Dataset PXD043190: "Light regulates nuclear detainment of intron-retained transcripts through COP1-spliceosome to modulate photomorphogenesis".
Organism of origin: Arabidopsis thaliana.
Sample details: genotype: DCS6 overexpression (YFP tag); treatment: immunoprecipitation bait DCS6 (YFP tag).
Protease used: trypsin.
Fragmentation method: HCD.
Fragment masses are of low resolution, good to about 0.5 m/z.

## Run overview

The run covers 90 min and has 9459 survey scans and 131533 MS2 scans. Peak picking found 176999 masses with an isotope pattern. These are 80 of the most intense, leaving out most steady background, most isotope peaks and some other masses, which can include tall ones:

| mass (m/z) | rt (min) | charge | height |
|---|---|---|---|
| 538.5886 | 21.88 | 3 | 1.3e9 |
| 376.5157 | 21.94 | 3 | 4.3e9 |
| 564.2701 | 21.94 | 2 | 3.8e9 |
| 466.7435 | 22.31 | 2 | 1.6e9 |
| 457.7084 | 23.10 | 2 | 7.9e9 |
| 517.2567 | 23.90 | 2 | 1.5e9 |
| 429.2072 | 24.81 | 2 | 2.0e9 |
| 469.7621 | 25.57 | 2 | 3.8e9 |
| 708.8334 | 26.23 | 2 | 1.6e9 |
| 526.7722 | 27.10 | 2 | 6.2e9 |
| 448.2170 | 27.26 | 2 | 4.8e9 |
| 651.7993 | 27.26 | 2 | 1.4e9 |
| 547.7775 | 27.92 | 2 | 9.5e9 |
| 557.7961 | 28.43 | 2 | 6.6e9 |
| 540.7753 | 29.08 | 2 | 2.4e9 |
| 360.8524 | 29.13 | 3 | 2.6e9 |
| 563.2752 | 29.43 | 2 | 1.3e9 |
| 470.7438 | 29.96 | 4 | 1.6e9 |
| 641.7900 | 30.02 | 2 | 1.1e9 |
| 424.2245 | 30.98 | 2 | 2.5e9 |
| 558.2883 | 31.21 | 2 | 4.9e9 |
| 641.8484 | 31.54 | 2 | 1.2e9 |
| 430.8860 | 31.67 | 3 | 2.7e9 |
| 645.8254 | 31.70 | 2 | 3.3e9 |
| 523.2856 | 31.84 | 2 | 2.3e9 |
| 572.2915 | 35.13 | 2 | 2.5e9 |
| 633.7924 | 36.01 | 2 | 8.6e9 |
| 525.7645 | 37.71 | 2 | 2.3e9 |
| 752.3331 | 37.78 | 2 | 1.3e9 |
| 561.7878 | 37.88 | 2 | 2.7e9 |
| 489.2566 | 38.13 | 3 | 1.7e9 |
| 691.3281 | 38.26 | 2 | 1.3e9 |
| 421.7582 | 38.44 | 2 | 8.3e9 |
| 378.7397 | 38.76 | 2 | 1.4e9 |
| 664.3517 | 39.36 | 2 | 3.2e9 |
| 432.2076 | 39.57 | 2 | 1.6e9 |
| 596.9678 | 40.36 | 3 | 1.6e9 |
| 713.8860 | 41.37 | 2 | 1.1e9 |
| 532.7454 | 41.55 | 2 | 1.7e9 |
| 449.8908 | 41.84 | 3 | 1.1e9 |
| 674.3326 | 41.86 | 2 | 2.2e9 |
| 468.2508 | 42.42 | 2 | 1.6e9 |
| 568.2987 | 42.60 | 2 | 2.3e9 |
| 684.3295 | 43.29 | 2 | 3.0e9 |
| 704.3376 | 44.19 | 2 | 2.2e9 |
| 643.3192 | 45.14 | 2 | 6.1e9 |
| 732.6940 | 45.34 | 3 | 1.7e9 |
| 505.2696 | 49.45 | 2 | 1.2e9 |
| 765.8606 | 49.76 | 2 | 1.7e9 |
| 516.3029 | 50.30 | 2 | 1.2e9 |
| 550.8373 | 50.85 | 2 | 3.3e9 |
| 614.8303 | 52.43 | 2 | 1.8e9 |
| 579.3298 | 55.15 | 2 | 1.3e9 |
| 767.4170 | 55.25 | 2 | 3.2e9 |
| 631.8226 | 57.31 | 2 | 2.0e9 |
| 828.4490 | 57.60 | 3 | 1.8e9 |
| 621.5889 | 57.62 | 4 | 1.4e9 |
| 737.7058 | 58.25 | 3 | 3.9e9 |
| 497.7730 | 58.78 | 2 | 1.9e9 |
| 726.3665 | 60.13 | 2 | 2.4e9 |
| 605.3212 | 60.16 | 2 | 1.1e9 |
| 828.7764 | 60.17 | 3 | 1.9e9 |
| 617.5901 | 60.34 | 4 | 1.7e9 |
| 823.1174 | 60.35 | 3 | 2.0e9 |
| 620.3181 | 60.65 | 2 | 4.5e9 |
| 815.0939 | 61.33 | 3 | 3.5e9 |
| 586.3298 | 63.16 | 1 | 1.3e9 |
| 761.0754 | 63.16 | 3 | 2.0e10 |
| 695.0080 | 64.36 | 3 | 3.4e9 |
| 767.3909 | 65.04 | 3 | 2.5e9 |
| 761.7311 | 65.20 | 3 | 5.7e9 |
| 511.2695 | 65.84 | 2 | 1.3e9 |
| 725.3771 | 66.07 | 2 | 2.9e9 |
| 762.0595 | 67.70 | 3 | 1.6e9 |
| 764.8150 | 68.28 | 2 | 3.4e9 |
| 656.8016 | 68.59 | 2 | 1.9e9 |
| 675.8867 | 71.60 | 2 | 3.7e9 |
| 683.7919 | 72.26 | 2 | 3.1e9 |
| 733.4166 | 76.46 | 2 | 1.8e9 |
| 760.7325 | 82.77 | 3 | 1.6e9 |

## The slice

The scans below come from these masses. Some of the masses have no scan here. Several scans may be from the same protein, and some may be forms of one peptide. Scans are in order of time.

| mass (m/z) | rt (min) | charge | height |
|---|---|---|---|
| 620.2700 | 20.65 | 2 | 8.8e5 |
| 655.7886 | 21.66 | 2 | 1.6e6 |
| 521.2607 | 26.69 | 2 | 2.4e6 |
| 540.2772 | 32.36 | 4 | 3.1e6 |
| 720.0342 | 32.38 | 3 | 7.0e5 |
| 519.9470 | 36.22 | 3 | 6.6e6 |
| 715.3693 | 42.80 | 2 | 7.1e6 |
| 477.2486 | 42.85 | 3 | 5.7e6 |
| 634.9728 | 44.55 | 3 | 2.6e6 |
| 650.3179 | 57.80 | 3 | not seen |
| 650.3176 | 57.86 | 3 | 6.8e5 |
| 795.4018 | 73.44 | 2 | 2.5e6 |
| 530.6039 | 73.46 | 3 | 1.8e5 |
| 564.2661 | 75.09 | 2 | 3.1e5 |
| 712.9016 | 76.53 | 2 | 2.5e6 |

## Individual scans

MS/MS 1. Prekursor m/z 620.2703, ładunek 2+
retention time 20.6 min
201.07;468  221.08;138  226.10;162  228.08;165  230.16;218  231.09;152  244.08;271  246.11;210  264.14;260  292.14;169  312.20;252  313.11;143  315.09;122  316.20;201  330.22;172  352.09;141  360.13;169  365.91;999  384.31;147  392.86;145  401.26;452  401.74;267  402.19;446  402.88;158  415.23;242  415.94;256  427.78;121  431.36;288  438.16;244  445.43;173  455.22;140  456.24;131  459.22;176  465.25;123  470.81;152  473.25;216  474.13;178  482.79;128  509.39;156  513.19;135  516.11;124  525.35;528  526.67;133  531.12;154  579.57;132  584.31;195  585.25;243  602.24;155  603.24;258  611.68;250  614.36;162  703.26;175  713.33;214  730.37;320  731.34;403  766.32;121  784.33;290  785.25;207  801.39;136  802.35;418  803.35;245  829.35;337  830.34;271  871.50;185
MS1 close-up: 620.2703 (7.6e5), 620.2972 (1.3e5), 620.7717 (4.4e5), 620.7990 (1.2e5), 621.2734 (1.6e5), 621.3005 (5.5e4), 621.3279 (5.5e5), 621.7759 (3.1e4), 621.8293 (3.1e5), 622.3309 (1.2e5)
Annotation:
ion	m/z
b2	201.07
y3-H2O	246.11
y3	264.14
b3-H2O	312.20
b3	330.22
y5	438.16
b4	459.22
b5	516.11
b6-H2O	585.25
b6	603.24
b7-H2O	713.33
b7	731.34
b8-H2O	784.33
b8	802.35
b8 isotope	803.35
Proposed sequence: VTEEGSQASSSSA 99%
Protein: Eukaryotic translation initiation factor 3 subunit M (F14P3.15, Q8W4A0)

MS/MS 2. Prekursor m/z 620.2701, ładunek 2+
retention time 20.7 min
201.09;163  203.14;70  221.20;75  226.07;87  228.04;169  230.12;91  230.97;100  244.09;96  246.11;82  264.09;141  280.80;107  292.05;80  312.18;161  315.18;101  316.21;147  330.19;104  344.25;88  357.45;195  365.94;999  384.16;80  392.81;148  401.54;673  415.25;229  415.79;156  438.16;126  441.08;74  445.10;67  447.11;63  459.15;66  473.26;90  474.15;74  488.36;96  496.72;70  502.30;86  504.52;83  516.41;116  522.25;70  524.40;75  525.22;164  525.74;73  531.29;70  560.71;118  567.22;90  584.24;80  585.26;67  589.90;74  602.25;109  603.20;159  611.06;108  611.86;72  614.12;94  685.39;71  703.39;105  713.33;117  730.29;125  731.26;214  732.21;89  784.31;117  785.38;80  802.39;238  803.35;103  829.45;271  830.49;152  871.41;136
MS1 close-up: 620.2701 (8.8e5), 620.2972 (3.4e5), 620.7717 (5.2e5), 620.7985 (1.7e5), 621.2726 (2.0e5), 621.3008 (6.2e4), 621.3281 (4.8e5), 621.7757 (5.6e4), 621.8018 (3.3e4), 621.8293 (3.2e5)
The same precursor as scan 1 and at about the same time. Shared peaks include that scan's b2, b3, b4, b6, b7, b8, y3 and y5.
Annotation:
ion	m/z
b2	201.09
y3-H2O	246.11
y3	264.09
b3-H2O	312.18
b3	330.19
y5	438.16
b4-H2O	441.08
b4	459.15
b6	603.20
b7-H2O	713.33
b7	731.26
b7 isotope	732.21
b8-H2O	784.31
b8	802.39
b8 isotope	803.35
b9-H2O	871.41
Proposed sequence: VTEEGSQASSSSA 99%
Protein: Eukaryotic translation initiation factor 3 subunit M (F14P3.15, Q8W4A0)

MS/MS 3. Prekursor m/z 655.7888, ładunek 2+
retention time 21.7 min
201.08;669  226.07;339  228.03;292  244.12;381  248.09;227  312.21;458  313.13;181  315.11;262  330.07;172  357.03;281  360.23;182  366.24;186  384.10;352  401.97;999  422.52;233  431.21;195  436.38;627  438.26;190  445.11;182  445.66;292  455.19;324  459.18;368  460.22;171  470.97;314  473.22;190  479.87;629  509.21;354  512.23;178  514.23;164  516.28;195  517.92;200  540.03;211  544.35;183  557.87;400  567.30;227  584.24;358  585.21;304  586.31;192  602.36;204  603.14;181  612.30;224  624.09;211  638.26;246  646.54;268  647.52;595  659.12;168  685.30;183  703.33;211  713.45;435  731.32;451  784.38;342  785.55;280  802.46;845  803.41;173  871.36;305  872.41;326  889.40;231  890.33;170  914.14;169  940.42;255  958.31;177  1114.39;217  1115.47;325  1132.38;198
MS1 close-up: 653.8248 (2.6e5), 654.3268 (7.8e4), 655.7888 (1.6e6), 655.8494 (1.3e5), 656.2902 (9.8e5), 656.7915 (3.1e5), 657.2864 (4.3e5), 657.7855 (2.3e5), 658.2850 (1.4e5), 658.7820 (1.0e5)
Against scan 1, this peptide measures about 71.04 Da heavier. Recurring here: scan 1's b2, b3, b4, b5, b7 and b8. Shifted by that mass: scan 1's y5 to 509.21 (y6 here).
Annotation:
ion	m/z
b2	201.08
y3	248.09
b3-H2O	312.21
b3	330.07
a4	431.21
b4	459.18
y6	509.21
b5	516.28
a7	703.33
b7	731.32
b8-H2O	784.38
b8	802.46
b8 isotope	803.41
b9-H2O	871.36
b9	889.40
b9 isotope	890.33
b12-H2O	1132.38
Proposed sequence: VTEEGSQASSSSAA 99%
Protein: Eukaryotic translation initiation factor 3 subunit M (F14P3.15, Q8W4A0)

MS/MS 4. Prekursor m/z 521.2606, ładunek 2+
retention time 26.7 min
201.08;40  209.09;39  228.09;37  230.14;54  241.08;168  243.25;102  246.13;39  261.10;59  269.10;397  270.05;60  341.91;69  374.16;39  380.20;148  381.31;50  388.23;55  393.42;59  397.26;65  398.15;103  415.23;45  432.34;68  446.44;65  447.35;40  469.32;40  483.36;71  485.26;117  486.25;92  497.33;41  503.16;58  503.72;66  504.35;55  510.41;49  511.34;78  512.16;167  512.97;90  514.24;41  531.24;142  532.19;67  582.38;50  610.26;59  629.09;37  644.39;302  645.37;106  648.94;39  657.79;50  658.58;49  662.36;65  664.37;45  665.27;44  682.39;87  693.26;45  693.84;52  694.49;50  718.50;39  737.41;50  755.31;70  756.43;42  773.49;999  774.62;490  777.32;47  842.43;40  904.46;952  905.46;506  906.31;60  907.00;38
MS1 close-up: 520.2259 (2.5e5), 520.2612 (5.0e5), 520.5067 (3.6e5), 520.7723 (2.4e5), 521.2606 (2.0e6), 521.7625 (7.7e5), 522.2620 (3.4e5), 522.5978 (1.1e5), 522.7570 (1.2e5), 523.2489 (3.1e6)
Annotation:
ion	m/z
a2	241.08
b2	269.10
b3-H2O	380.20
b3-H2O isotope	381.31
b3	398.15
y3-NH3	415.23
y3	432.34
b4	511.34
parent-H2O 2+	512.16
y4-NH3	514.24
y4	531.24
y4 isotope	532.19
b5	610.26
y5	644.39
y5 isotope	645.37
y6	773.49
y6 isotope	774.62
y7	904.46
y7 isotope	905.46
Proposed sequence: HMEIVQER 99%
Protein: Translation factor GUF1 homolog, chloroplastic (At5g08650, Q9FNM5)

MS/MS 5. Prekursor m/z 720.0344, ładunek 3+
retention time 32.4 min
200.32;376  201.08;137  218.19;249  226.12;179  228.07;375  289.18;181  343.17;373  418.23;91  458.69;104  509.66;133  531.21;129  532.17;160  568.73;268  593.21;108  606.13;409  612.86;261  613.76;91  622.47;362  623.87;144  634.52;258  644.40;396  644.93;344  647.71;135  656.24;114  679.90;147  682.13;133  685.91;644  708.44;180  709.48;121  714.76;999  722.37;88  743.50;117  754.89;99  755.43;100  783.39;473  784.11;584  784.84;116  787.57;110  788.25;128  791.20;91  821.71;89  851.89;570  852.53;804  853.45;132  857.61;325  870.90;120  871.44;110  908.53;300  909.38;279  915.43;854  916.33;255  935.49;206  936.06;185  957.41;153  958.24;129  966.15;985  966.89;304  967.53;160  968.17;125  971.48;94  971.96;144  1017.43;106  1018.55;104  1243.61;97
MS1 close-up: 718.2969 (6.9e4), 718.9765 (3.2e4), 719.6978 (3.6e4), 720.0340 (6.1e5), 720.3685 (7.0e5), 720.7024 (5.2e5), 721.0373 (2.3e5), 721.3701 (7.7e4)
Annotation:
ion	m/z
a2 or y2-H2O	200.32
y2	218.19
b2	228.07
y3	289.18
b3	343.17
y4	418.23
b10 2+	509.66
y5	531.21
b5	593.21
y18 3+	606.13
b12 2+	622.47
y19 3+	644.40
y20 3+	682.13
y15 2+	754.89
y16 2+	783.39
b7	787.57
y17 2+	851.89
b17 2+	870.90
y18 2+	908.53
y9	915.43
y9 isotope	916.33
b18 2+	935.49
y19 2+	966.15
b12	1243.61
Proposed sequence: NIDLHGHSSGPKPSAELEAAK 99%
Protein: Methyltransferase family protein (At2g26810, F4IVK3)

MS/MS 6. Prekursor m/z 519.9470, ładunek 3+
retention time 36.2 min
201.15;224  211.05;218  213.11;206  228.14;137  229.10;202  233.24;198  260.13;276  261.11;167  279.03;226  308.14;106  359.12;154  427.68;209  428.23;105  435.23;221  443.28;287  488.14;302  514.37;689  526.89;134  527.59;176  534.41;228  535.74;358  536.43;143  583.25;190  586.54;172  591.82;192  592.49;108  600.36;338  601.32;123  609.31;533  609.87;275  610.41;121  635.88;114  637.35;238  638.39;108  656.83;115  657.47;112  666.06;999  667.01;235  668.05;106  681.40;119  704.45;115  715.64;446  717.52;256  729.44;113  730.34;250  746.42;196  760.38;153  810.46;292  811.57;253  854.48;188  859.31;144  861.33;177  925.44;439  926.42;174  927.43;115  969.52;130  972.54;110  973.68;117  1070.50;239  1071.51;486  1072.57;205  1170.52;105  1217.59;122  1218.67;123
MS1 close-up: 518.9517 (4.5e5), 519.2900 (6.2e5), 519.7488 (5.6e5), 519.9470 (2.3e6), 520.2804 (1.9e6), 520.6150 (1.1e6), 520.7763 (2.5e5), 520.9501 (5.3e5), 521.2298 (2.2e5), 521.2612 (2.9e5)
Annotation:
ion	m/z
b2-NH3	211.05
b2	228.14
y2	260.13
y3 or y6 2+	359.12
y7 2+	427.68
y4 or b4	488.14
b9-H2O 2+ or y9-H2O 2+	526.89
y9 2+ or b9 2+	535.74
b10 2+	600.36
y10 2+	609.31
y11 2+	666.06
b6	704.45
y12 2+	715.64
y6	717.52
y7	854.48
y8	969.52
y9 or b9	1070.50
y10	1217.59
Proposed sequence: KVIFTDHNDEVLK 99%
Protein: Methyltransferase family protein (At2g26810, F4IVK3)

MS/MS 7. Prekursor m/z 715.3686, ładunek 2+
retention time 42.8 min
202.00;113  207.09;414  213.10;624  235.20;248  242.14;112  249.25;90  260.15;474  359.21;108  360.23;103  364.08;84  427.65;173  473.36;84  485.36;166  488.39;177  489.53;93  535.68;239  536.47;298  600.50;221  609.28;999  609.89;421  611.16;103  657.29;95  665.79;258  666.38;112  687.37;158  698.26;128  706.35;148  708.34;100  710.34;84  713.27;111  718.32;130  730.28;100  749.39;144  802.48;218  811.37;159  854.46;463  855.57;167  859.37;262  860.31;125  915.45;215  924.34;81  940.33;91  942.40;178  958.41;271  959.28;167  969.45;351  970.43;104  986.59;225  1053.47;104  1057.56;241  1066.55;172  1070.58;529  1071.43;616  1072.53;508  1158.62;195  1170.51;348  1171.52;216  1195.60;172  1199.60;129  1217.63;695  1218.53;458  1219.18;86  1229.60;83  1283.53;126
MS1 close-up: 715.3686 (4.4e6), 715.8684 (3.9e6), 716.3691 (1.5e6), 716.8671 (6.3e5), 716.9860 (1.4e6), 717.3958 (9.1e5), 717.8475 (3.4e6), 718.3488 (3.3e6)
Against scan 6, the neutral mass is about 128.10 Da lighter. Shared peaks include that scan's y2, y7, y8, y10, y10 2+ and y11 2+.
Annotation:
ion	m/z
b2	213.10
y2-H2O	242.14
y2	260.15
y3	359.21
b3	360.23
y8 2+	485.36
y4	488.39
y10 2+	609.28
y11 2+	665.79
parent-H2O 2+	706.35
b6	713.27
y7	854.46
y7 isotope	855.57
b8-H2O	924.34
b8	942.40
y8	969.45
y8 isotope	970.43
b9-H2O or y9-NH3	1053.47
y9	1070.58
b9	1071.43
b9 isotope	1072.53
b10	1170.51
b10 isotope	1171.52
y10-H2O	1199.60
y10	1217.63
y10 isotope	1218.53
b11	1283.53
Proposed sequence: VIFTDHNDEVLK 99%
Protein: Methyltransferase family protein (At2g26810, F4IVK3)

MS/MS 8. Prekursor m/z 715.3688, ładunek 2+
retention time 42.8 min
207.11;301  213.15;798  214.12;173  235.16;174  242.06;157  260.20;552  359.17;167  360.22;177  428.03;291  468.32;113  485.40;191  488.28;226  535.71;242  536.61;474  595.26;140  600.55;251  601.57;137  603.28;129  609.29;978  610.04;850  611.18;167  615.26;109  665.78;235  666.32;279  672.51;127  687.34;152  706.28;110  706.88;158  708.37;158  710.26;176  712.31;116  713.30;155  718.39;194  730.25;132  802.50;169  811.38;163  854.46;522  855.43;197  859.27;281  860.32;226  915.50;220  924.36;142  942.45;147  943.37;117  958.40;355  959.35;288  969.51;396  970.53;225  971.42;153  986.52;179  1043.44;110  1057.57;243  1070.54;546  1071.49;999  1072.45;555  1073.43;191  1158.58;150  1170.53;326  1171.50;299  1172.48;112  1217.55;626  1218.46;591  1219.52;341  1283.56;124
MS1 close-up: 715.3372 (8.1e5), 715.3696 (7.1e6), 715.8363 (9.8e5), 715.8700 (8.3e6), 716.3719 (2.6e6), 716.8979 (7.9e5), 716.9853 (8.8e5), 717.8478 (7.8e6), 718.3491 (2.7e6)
Same precursor as scan 7 and at about the same time. The peaks in common include scan 7's y4, y7, y8, y8 2+, y9, y10, y10 2+ and y11 2+.
Annotation:
ion	m/z
b2	213.15
y2	260.20
y3 or y6 2+	359.17
b3	360.22
y8 2+	485.40
y4	488.28
y5	603.28
y10 2+	609.29
y11 2+	665.78
parent-H2O 2+	706.28
b6	713.30
y7	854.46
y7 isotope	855.43
b8-H2O	924.36
b8	942.45
y8	969.51
y8 isotope	970.53
a9	1043.44
y9	1070.54
b9	1071.49
b9 isotope	1072.45
b10	1170.53
b10 isotope	1171.50
y10	1217.55
y10 isotope	1218.46
b11	1283.56
Proposed sequence: VIFTDHNDEVLK 99%
Protein: Methyltransferase family protein (At2g26810, F4IVK3)

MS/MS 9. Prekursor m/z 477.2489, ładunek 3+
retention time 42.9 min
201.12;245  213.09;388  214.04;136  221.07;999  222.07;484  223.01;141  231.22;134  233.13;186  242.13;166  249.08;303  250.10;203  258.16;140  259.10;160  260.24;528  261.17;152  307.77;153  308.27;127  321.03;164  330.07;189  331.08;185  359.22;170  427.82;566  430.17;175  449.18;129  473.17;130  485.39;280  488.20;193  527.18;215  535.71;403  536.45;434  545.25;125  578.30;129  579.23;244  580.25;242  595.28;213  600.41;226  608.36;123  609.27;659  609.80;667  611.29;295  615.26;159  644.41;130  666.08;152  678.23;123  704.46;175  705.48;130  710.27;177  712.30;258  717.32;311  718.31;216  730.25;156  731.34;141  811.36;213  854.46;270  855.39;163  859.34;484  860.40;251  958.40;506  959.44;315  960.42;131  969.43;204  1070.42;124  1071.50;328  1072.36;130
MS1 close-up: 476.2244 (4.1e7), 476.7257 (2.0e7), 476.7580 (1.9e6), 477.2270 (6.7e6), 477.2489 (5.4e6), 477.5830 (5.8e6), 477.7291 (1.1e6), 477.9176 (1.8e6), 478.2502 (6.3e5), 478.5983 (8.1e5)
Same neutral mass as scan 8, at another charge and at about the same time. Shared peaks include scan 8's b9, y2, y4, y7, y8, y8 2+, y10 2+ and y11 2+.
Annotation:
ion	m/z
b2	213.09
y2	260.24
y3 or y6 2+	359.22
y7 2+	427.82
y8 2+	485.39
y4	488.20
y9 2+	535.71
b9 2+	536.45
y10 2+	609.27
y11 2+	666.08
y6	717.32
y7	854.46
y7 isotope	855.39
y8	969.43
b9	1071.50
b9 isotope	1072.36
Proposed sequence: VIFTDHNDEVLK 99%
Protein: Methyltransferase family protein (At2g26810, F4IVK3)

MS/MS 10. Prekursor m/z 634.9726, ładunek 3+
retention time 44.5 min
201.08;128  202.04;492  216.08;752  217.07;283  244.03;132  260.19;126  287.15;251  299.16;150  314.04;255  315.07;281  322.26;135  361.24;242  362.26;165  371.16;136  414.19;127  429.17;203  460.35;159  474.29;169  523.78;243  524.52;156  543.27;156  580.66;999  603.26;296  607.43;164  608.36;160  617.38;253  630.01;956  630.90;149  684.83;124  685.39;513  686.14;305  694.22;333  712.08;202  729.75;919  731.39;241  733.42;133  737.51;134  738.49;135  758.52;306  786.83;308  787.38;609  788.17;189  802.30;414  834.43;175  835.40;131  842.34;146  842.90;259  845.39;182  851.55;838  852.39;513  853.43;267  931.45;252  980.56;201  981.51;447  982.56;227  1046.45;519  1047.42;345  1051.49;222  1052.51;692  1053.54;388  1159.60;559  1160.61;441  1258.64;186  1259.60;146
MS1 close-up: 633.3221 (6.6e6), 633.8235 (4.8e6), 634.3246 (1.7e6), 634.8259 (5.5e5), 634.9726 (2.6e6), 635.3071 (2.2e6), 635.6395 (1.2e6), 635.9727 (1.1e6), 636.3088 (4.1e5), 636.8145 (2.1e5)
Annotation:
ion	m/z
b2	202.04
b3-NH3	314.04
b8 2+ or b4-NH3	429.17
y4	474.29
y9 2+	523.78
y10 2+	580.66
y5	603.26
y11 2+	630.01
y12-H2O 2+	684.83
y12 2+	694.22
y13 2+	729.75
y6	731.39
y14 2+	787.38
y7	802.30
y15-H2O 2+	842.34
y15 2+	851.55
y8	931.45
y9	1046.45
y9 isotope	1047.42
y10	1159.60
y10 isotope	1160.61
y11	1258.64
y11 isotope	1259.60
Proposed sequence: SNEDAQVLDEAKEEAVR 99%
Protein: Eukaryotic translation initiation factor 3 subunit M (F14P3.15, Q8W4A0)

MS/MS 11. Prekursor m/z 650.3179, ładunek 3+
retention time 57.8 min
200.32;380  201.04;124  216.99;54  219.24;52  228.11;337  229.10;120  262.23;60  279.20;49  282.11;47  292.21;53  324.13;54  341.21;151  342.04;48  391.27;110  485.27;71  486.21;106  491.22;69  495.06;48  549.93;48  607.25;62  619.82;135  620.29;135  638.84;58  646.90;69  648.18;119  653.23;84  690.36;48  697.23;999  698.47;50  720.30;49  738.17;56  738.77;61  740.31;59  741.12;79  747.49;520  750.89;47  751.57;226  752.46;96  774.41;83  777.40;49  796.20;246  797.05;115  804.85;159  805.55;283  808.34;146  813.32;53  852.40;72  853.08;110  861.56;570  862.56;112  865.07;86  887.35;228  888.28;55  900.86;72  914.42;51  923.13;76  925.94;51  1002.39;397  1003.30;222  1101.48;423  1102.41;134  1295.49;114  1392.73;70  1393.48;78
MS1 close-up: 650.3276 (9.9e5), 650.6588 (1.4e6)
Annotation:
ion	m/z
b2	228.11
y2	262.23
b3-NH3	324.13
b3	341.21
y10 2+	619.82
y11 2+	648.18
y5	653.23
y12 2+	697.23
y6	740.31
y13 2+	747.49
y14 2+	804.85
y15-H2O 2+	852.40
y15 2+	861.56
y7	887.35
y7 isotope	888.28
y8	1002.39
y8 isotope	1003.30
y9	1101.48
y9 isotope	1102.41
y11	1295.49
y12	1392.73
Proposed sequence: NLIDTPGHVDFSYEVSR 99%
Protein: Translation factor GUF1 homolog, chloroplastic (At5g08650, Q9FNM5) (or a close relative)

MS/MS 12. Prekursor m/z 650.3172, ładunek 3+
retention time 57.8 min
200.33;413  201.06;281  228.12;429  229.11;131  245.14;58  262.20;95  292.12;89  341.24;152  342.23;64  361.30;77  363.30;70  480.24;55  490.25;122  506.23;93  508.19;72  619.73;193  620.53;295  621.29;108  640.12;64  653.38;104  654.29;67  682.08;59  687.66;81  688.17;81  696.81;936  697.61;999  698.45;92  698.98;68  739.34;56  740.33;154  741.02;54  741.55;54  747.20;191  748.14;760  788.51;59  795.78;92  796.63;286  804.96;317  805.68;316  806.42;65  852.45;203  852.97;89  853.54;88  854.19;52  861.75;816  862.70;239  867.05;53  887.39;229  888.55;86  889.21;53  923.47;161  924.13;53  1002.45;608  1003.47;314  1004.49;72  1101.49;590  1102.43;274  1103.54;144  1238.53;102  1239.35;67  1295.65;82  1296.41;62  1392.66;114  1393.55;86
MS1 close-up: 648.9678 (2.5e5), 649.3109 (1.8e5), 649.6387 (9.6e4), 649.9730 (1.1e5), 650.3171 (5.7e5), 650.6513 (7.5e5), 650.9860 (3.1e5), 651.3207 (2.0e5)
Same precursor as scan 11 and at about the same time. The peaks in common include that scan's y9, y10 2+, y11, y12, y12 2+, y13 2+, y14 2+ and y15 2+.
Annotation:
ion	m/z
b2	228.12
y2-NH3	245.14
y2	262.20
b3	341.24
y3	361.30
y4	490.25
y10 2+	619.73
y5	653.38
y12 2+	696.81
y6	740.33
y13 2+	747.20
y14 2+	804.96
y15-H2O 2+	852.45
y15 2+	861.75
y7	887.39
y7 isotope	888.55
y8	1002.45
y8 isotope	1003.47
y9	1101.49
y9 isotope	1102.43
y10	1238.53
y10 isotope	1239.35
y11	1295.65
y12	1392.66
y12 isotope	1393.55
Proposed sequence: NLIDTPGHVDFSYEVSR 99%
Protein: Translation factor GUF1 homolog, chloroplastic (At5g08650, Q9FNM5) (or a close relative)

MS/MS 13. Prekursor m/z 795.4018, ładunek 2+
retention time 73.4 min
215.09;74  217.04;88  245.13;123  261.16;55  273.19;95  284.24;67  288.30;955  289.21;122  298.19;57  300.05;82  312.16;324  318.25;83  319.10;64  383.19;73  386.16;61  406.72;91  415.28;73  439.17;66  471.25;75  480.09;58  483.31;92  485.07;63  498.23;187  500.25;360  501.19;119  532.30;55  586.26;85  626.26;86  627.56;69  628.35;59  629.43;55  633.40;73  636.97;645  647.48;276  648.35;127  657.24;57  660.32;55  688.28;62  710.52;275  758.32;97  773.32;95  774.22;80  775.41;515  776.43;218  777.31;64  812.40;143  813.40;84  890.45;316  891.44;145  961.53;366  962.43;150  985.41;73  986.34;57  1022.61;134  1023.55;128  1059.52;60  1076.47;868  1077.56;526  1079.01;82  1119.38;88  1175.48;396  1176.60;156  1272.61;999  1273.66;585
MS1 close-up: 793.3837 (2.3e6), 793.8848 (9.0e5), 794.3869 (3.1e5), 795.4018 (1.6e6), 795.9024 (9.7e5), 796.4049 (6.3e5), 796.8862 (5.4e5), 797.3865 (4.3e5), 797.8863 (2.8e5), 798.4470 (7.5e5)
Annotation:
ion	m/z
y2	288.30
b3-H2O	300.05
b3	318.25
y3-NH3	386.16
b4	415.28
y4-NH3	483.31
y4	500.25
y4 isotope	501.19
y11 2+	636.97
y5	647.48
y5 isotope	648.35
y12 2+	710.52
y6	775.41
y6 isotope	776.43
y7	890.45
y7 isotope	891.44
y8	961.53
y8 isotope	962.43
y9-NH3	1059.52
y9	1076.47
y9 isotope	1077.56
y10	1175.48
y10 isotope	1176.60
y11	1272.61
y11 isotope	1273.66
Proposed sequence: GLFPVDADQFPDLR 99%
Protein: Translation factor GUF1 homolog, chloroplastic (At5g08650, Q9FNM5)

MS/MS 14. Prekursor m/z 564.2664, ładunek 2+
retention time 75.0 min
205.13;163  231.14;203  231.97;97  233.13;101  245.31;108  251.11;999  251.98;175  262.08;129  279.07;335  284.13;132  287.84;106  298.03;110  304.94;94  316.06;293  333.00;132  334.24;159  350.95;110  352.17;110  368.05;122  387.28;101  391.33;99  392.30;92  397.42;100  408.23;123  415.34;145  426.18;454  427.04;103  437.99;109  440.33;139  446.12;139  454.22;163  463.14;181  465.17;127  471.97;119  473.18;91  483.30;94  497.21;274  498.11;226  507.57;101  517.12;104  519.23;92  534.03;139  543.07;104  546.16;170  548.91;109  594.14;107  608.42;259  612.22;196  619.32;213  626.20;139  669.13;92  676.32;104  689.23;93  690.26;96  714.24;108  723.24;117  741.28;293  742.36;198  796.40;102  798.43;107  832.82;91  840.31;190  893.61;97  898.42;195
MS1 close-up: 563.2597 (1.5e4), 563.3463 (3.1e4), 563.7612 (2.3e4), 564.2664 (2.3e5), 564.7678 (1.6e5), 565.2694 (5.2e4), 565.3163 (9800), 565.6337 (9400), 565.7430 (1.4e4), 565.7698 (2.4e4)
Annotation:
ion	m/z
y2	231.14
a2	251.11
b2	279.07
y4	387.28
b3-H2O	408.23
b3	426.18
b3 isotope	427.04
b4	497.21
b5	612.22
b6-H2O	723.24
b6	741.28
b7	840.31
Proposed sequence: DYFADEVGVL 99%
Protein: Translation factor GUF1 homolog, chloroplastic (At5g08650, Q9FNM5)

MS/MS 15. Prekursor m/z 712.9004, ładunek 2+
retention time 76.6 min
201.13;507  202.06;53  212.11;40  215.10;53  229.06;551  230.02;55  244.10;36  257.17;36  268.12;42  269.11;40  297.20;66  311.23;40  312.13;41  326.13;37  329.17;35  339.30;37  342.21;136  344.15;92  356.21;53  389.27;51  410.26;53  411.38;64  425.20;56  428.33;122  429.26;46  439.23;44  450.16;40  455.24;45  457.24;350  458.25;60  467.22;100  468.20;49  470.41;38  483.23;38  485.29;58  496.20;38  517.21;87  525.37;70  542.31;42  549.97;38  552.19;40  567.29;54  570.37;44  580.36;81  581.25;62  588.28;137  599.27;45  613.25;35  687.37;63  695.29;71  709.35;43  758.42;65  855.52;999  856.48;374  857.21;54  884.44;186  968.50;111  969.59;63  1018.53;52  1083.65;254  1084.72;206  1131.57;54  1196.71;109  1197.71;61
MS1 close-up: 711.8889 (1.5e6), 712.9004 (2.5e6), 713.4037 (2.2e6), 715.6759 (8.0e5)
Annotation:
ion	m/z
a2	201.13
b2	229.06
b3	342.21
y6 2+	344.15
y3	389.27
y8 2+	428.33
b4-H2O	439.23
b4	457.24
b4 isotope	458.25
y4	517.21
b5-H2O	552.19
y5	588.28
y6	687.37
y7	758.42
y8	855.52
y8 isotope	856.48
y9	968.50
y9 isotope	969.59
b10-H2O	1018.53
y10	1083.65
y10 isotope	1084.72
b11-H2O	1131.57
y11	1196.71
y11 isotope	1197.71
Proposed sequence: DLLDLPAVAQLEK 99%
Protein: Eukaryotic translation initiation factor 3 subunit M (F14P3.15, Q8W4A0)

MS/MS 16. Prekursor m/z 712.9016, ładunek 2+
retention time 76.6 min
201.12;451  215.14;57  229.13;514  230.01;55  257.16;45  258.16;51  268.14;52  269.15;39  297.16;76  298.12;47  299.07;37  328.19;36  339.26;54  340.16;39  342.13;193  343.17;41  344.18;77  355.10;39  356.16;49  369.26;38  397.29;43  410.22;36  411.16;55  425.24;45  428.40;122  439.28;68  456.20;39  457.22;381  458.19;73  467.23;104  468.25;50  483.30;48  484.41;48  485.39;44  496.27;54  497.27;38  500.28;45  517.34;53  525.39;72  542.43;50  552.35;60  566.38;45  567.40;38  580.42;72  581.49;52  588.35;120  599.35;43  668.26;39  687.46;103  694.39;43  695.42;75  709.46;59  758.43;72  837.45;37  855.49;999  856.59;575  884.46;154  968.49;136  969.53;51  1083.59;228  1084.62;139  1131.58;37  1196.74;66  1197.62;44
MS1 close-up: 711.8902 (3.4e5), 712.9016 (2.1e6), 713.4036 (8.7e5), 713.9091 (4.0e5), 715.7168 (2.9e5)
Same precursor as scan 15 and at about the same time. The peaks in common include that scan's y6, y6 2+, y7, y8, y8 2+, y9, y10 and y11.
Annotation:
ion	m/z
a2	201.12
b2	229.13
y2-H2O	258.16
b3	342.13
y6 2+	344.18
y8 2+	428.40
b4-H2O	439.28
b4	457.22
b4 isotope	458.19
y4-NH3	500.28
y4	517.34
b5-H2O	552.35
y5	588.35
y6	687.46
y7	758.43
y8	855.49
y8 isotope	856.59
y9	968.49
y9 isotope	969.53
y10	1083.59
y10 isotope	1084.62
b11-H2O	1131.58
y11	1196.74
y11 isotope	1197.62
Proposed sequence: DLLDLPAVAQLEK 99%
Protein: Eukaryotic translation initiation factor 3 subunit M (F14P3.15, Q8W4A0)

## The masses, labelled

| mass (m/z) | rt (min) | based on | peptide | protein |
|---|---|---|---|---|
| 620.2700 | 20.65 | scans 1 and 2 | VTEEGSQASSSSA | F14P3.15 |
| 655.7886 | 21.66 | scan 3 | VTEEGSQASSSSAA | F14P3.15 |
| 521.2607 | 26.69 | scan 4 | HMEIVQER | At5g08650 |
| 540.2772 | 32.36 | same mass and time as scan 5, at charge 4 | NIDLHGHSSGPKPSAELEAAK | Methyltransferase family protein (F4IVK3) |
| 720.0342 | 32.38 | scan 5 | NIDLHGHSSGPKPSAELEAAK | Methyltransferase family protein (F4IVK3) |
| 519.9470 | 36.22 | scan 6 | KVIFTDHNDEVLK | Methyltransferase family protein (F4IVK3) |
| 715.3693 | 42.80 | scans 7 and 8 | VIFTDHNDEVLK | Methyltransferase family protein (F4IVK3) |
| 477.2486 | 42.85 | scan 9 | VIFTDHNDEVLK | Methyltransferase family protein (F4IVK3) |
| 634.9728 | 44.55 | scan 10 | SNEDAQVLDEAKEEAVR | F14P3.15 |
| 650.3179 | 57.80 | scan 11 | NLIDTPGHVDFSYEVSR | At5g08650 (or a close relative) |
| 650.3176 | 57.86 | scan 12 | NLIDTPGHVDFSYEVSR | At5g08650 (or a close relative) |
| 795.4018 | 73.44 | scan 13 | GLFPVDADQFPDLR | At5g08650 |
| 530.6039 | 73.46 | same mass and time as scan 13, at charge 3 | GLFPVDADQFPDLR | At5g08650 |
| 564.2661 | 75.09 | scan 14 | DYFADEVGVL | At5g08650 |
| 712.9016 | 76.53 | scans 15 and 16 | DLLDLPAVAQLEK | F14P3.15 |

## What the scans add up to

- Scans 1, 2, 3, 10, 15 and 16: 4 peptides of Eukaryotic translation initiation factor 3 subunit M (F14P3.15, Q8W4A0). These scans cover residues 209-225, 240-252 and 396-409 of its 417 residues.
- Scans 4, 11, 12, 13 and 14: 4 peptides of Translation factor GUF1 homolog, chloroplastic (At5g08650, Q9FNM5). These scans cover residues 155-171, 312-321, 379-392 and 428-435 of its 681 residues. 1 of the peptides could also come from a close relative.
- Scans 5, 6, 7, 8 and 9: 3 peptides of Methyltransferase family protein (At2g26810, F4IVK3). These scans cover residues 106-118 and 123-143 of its 256 residues.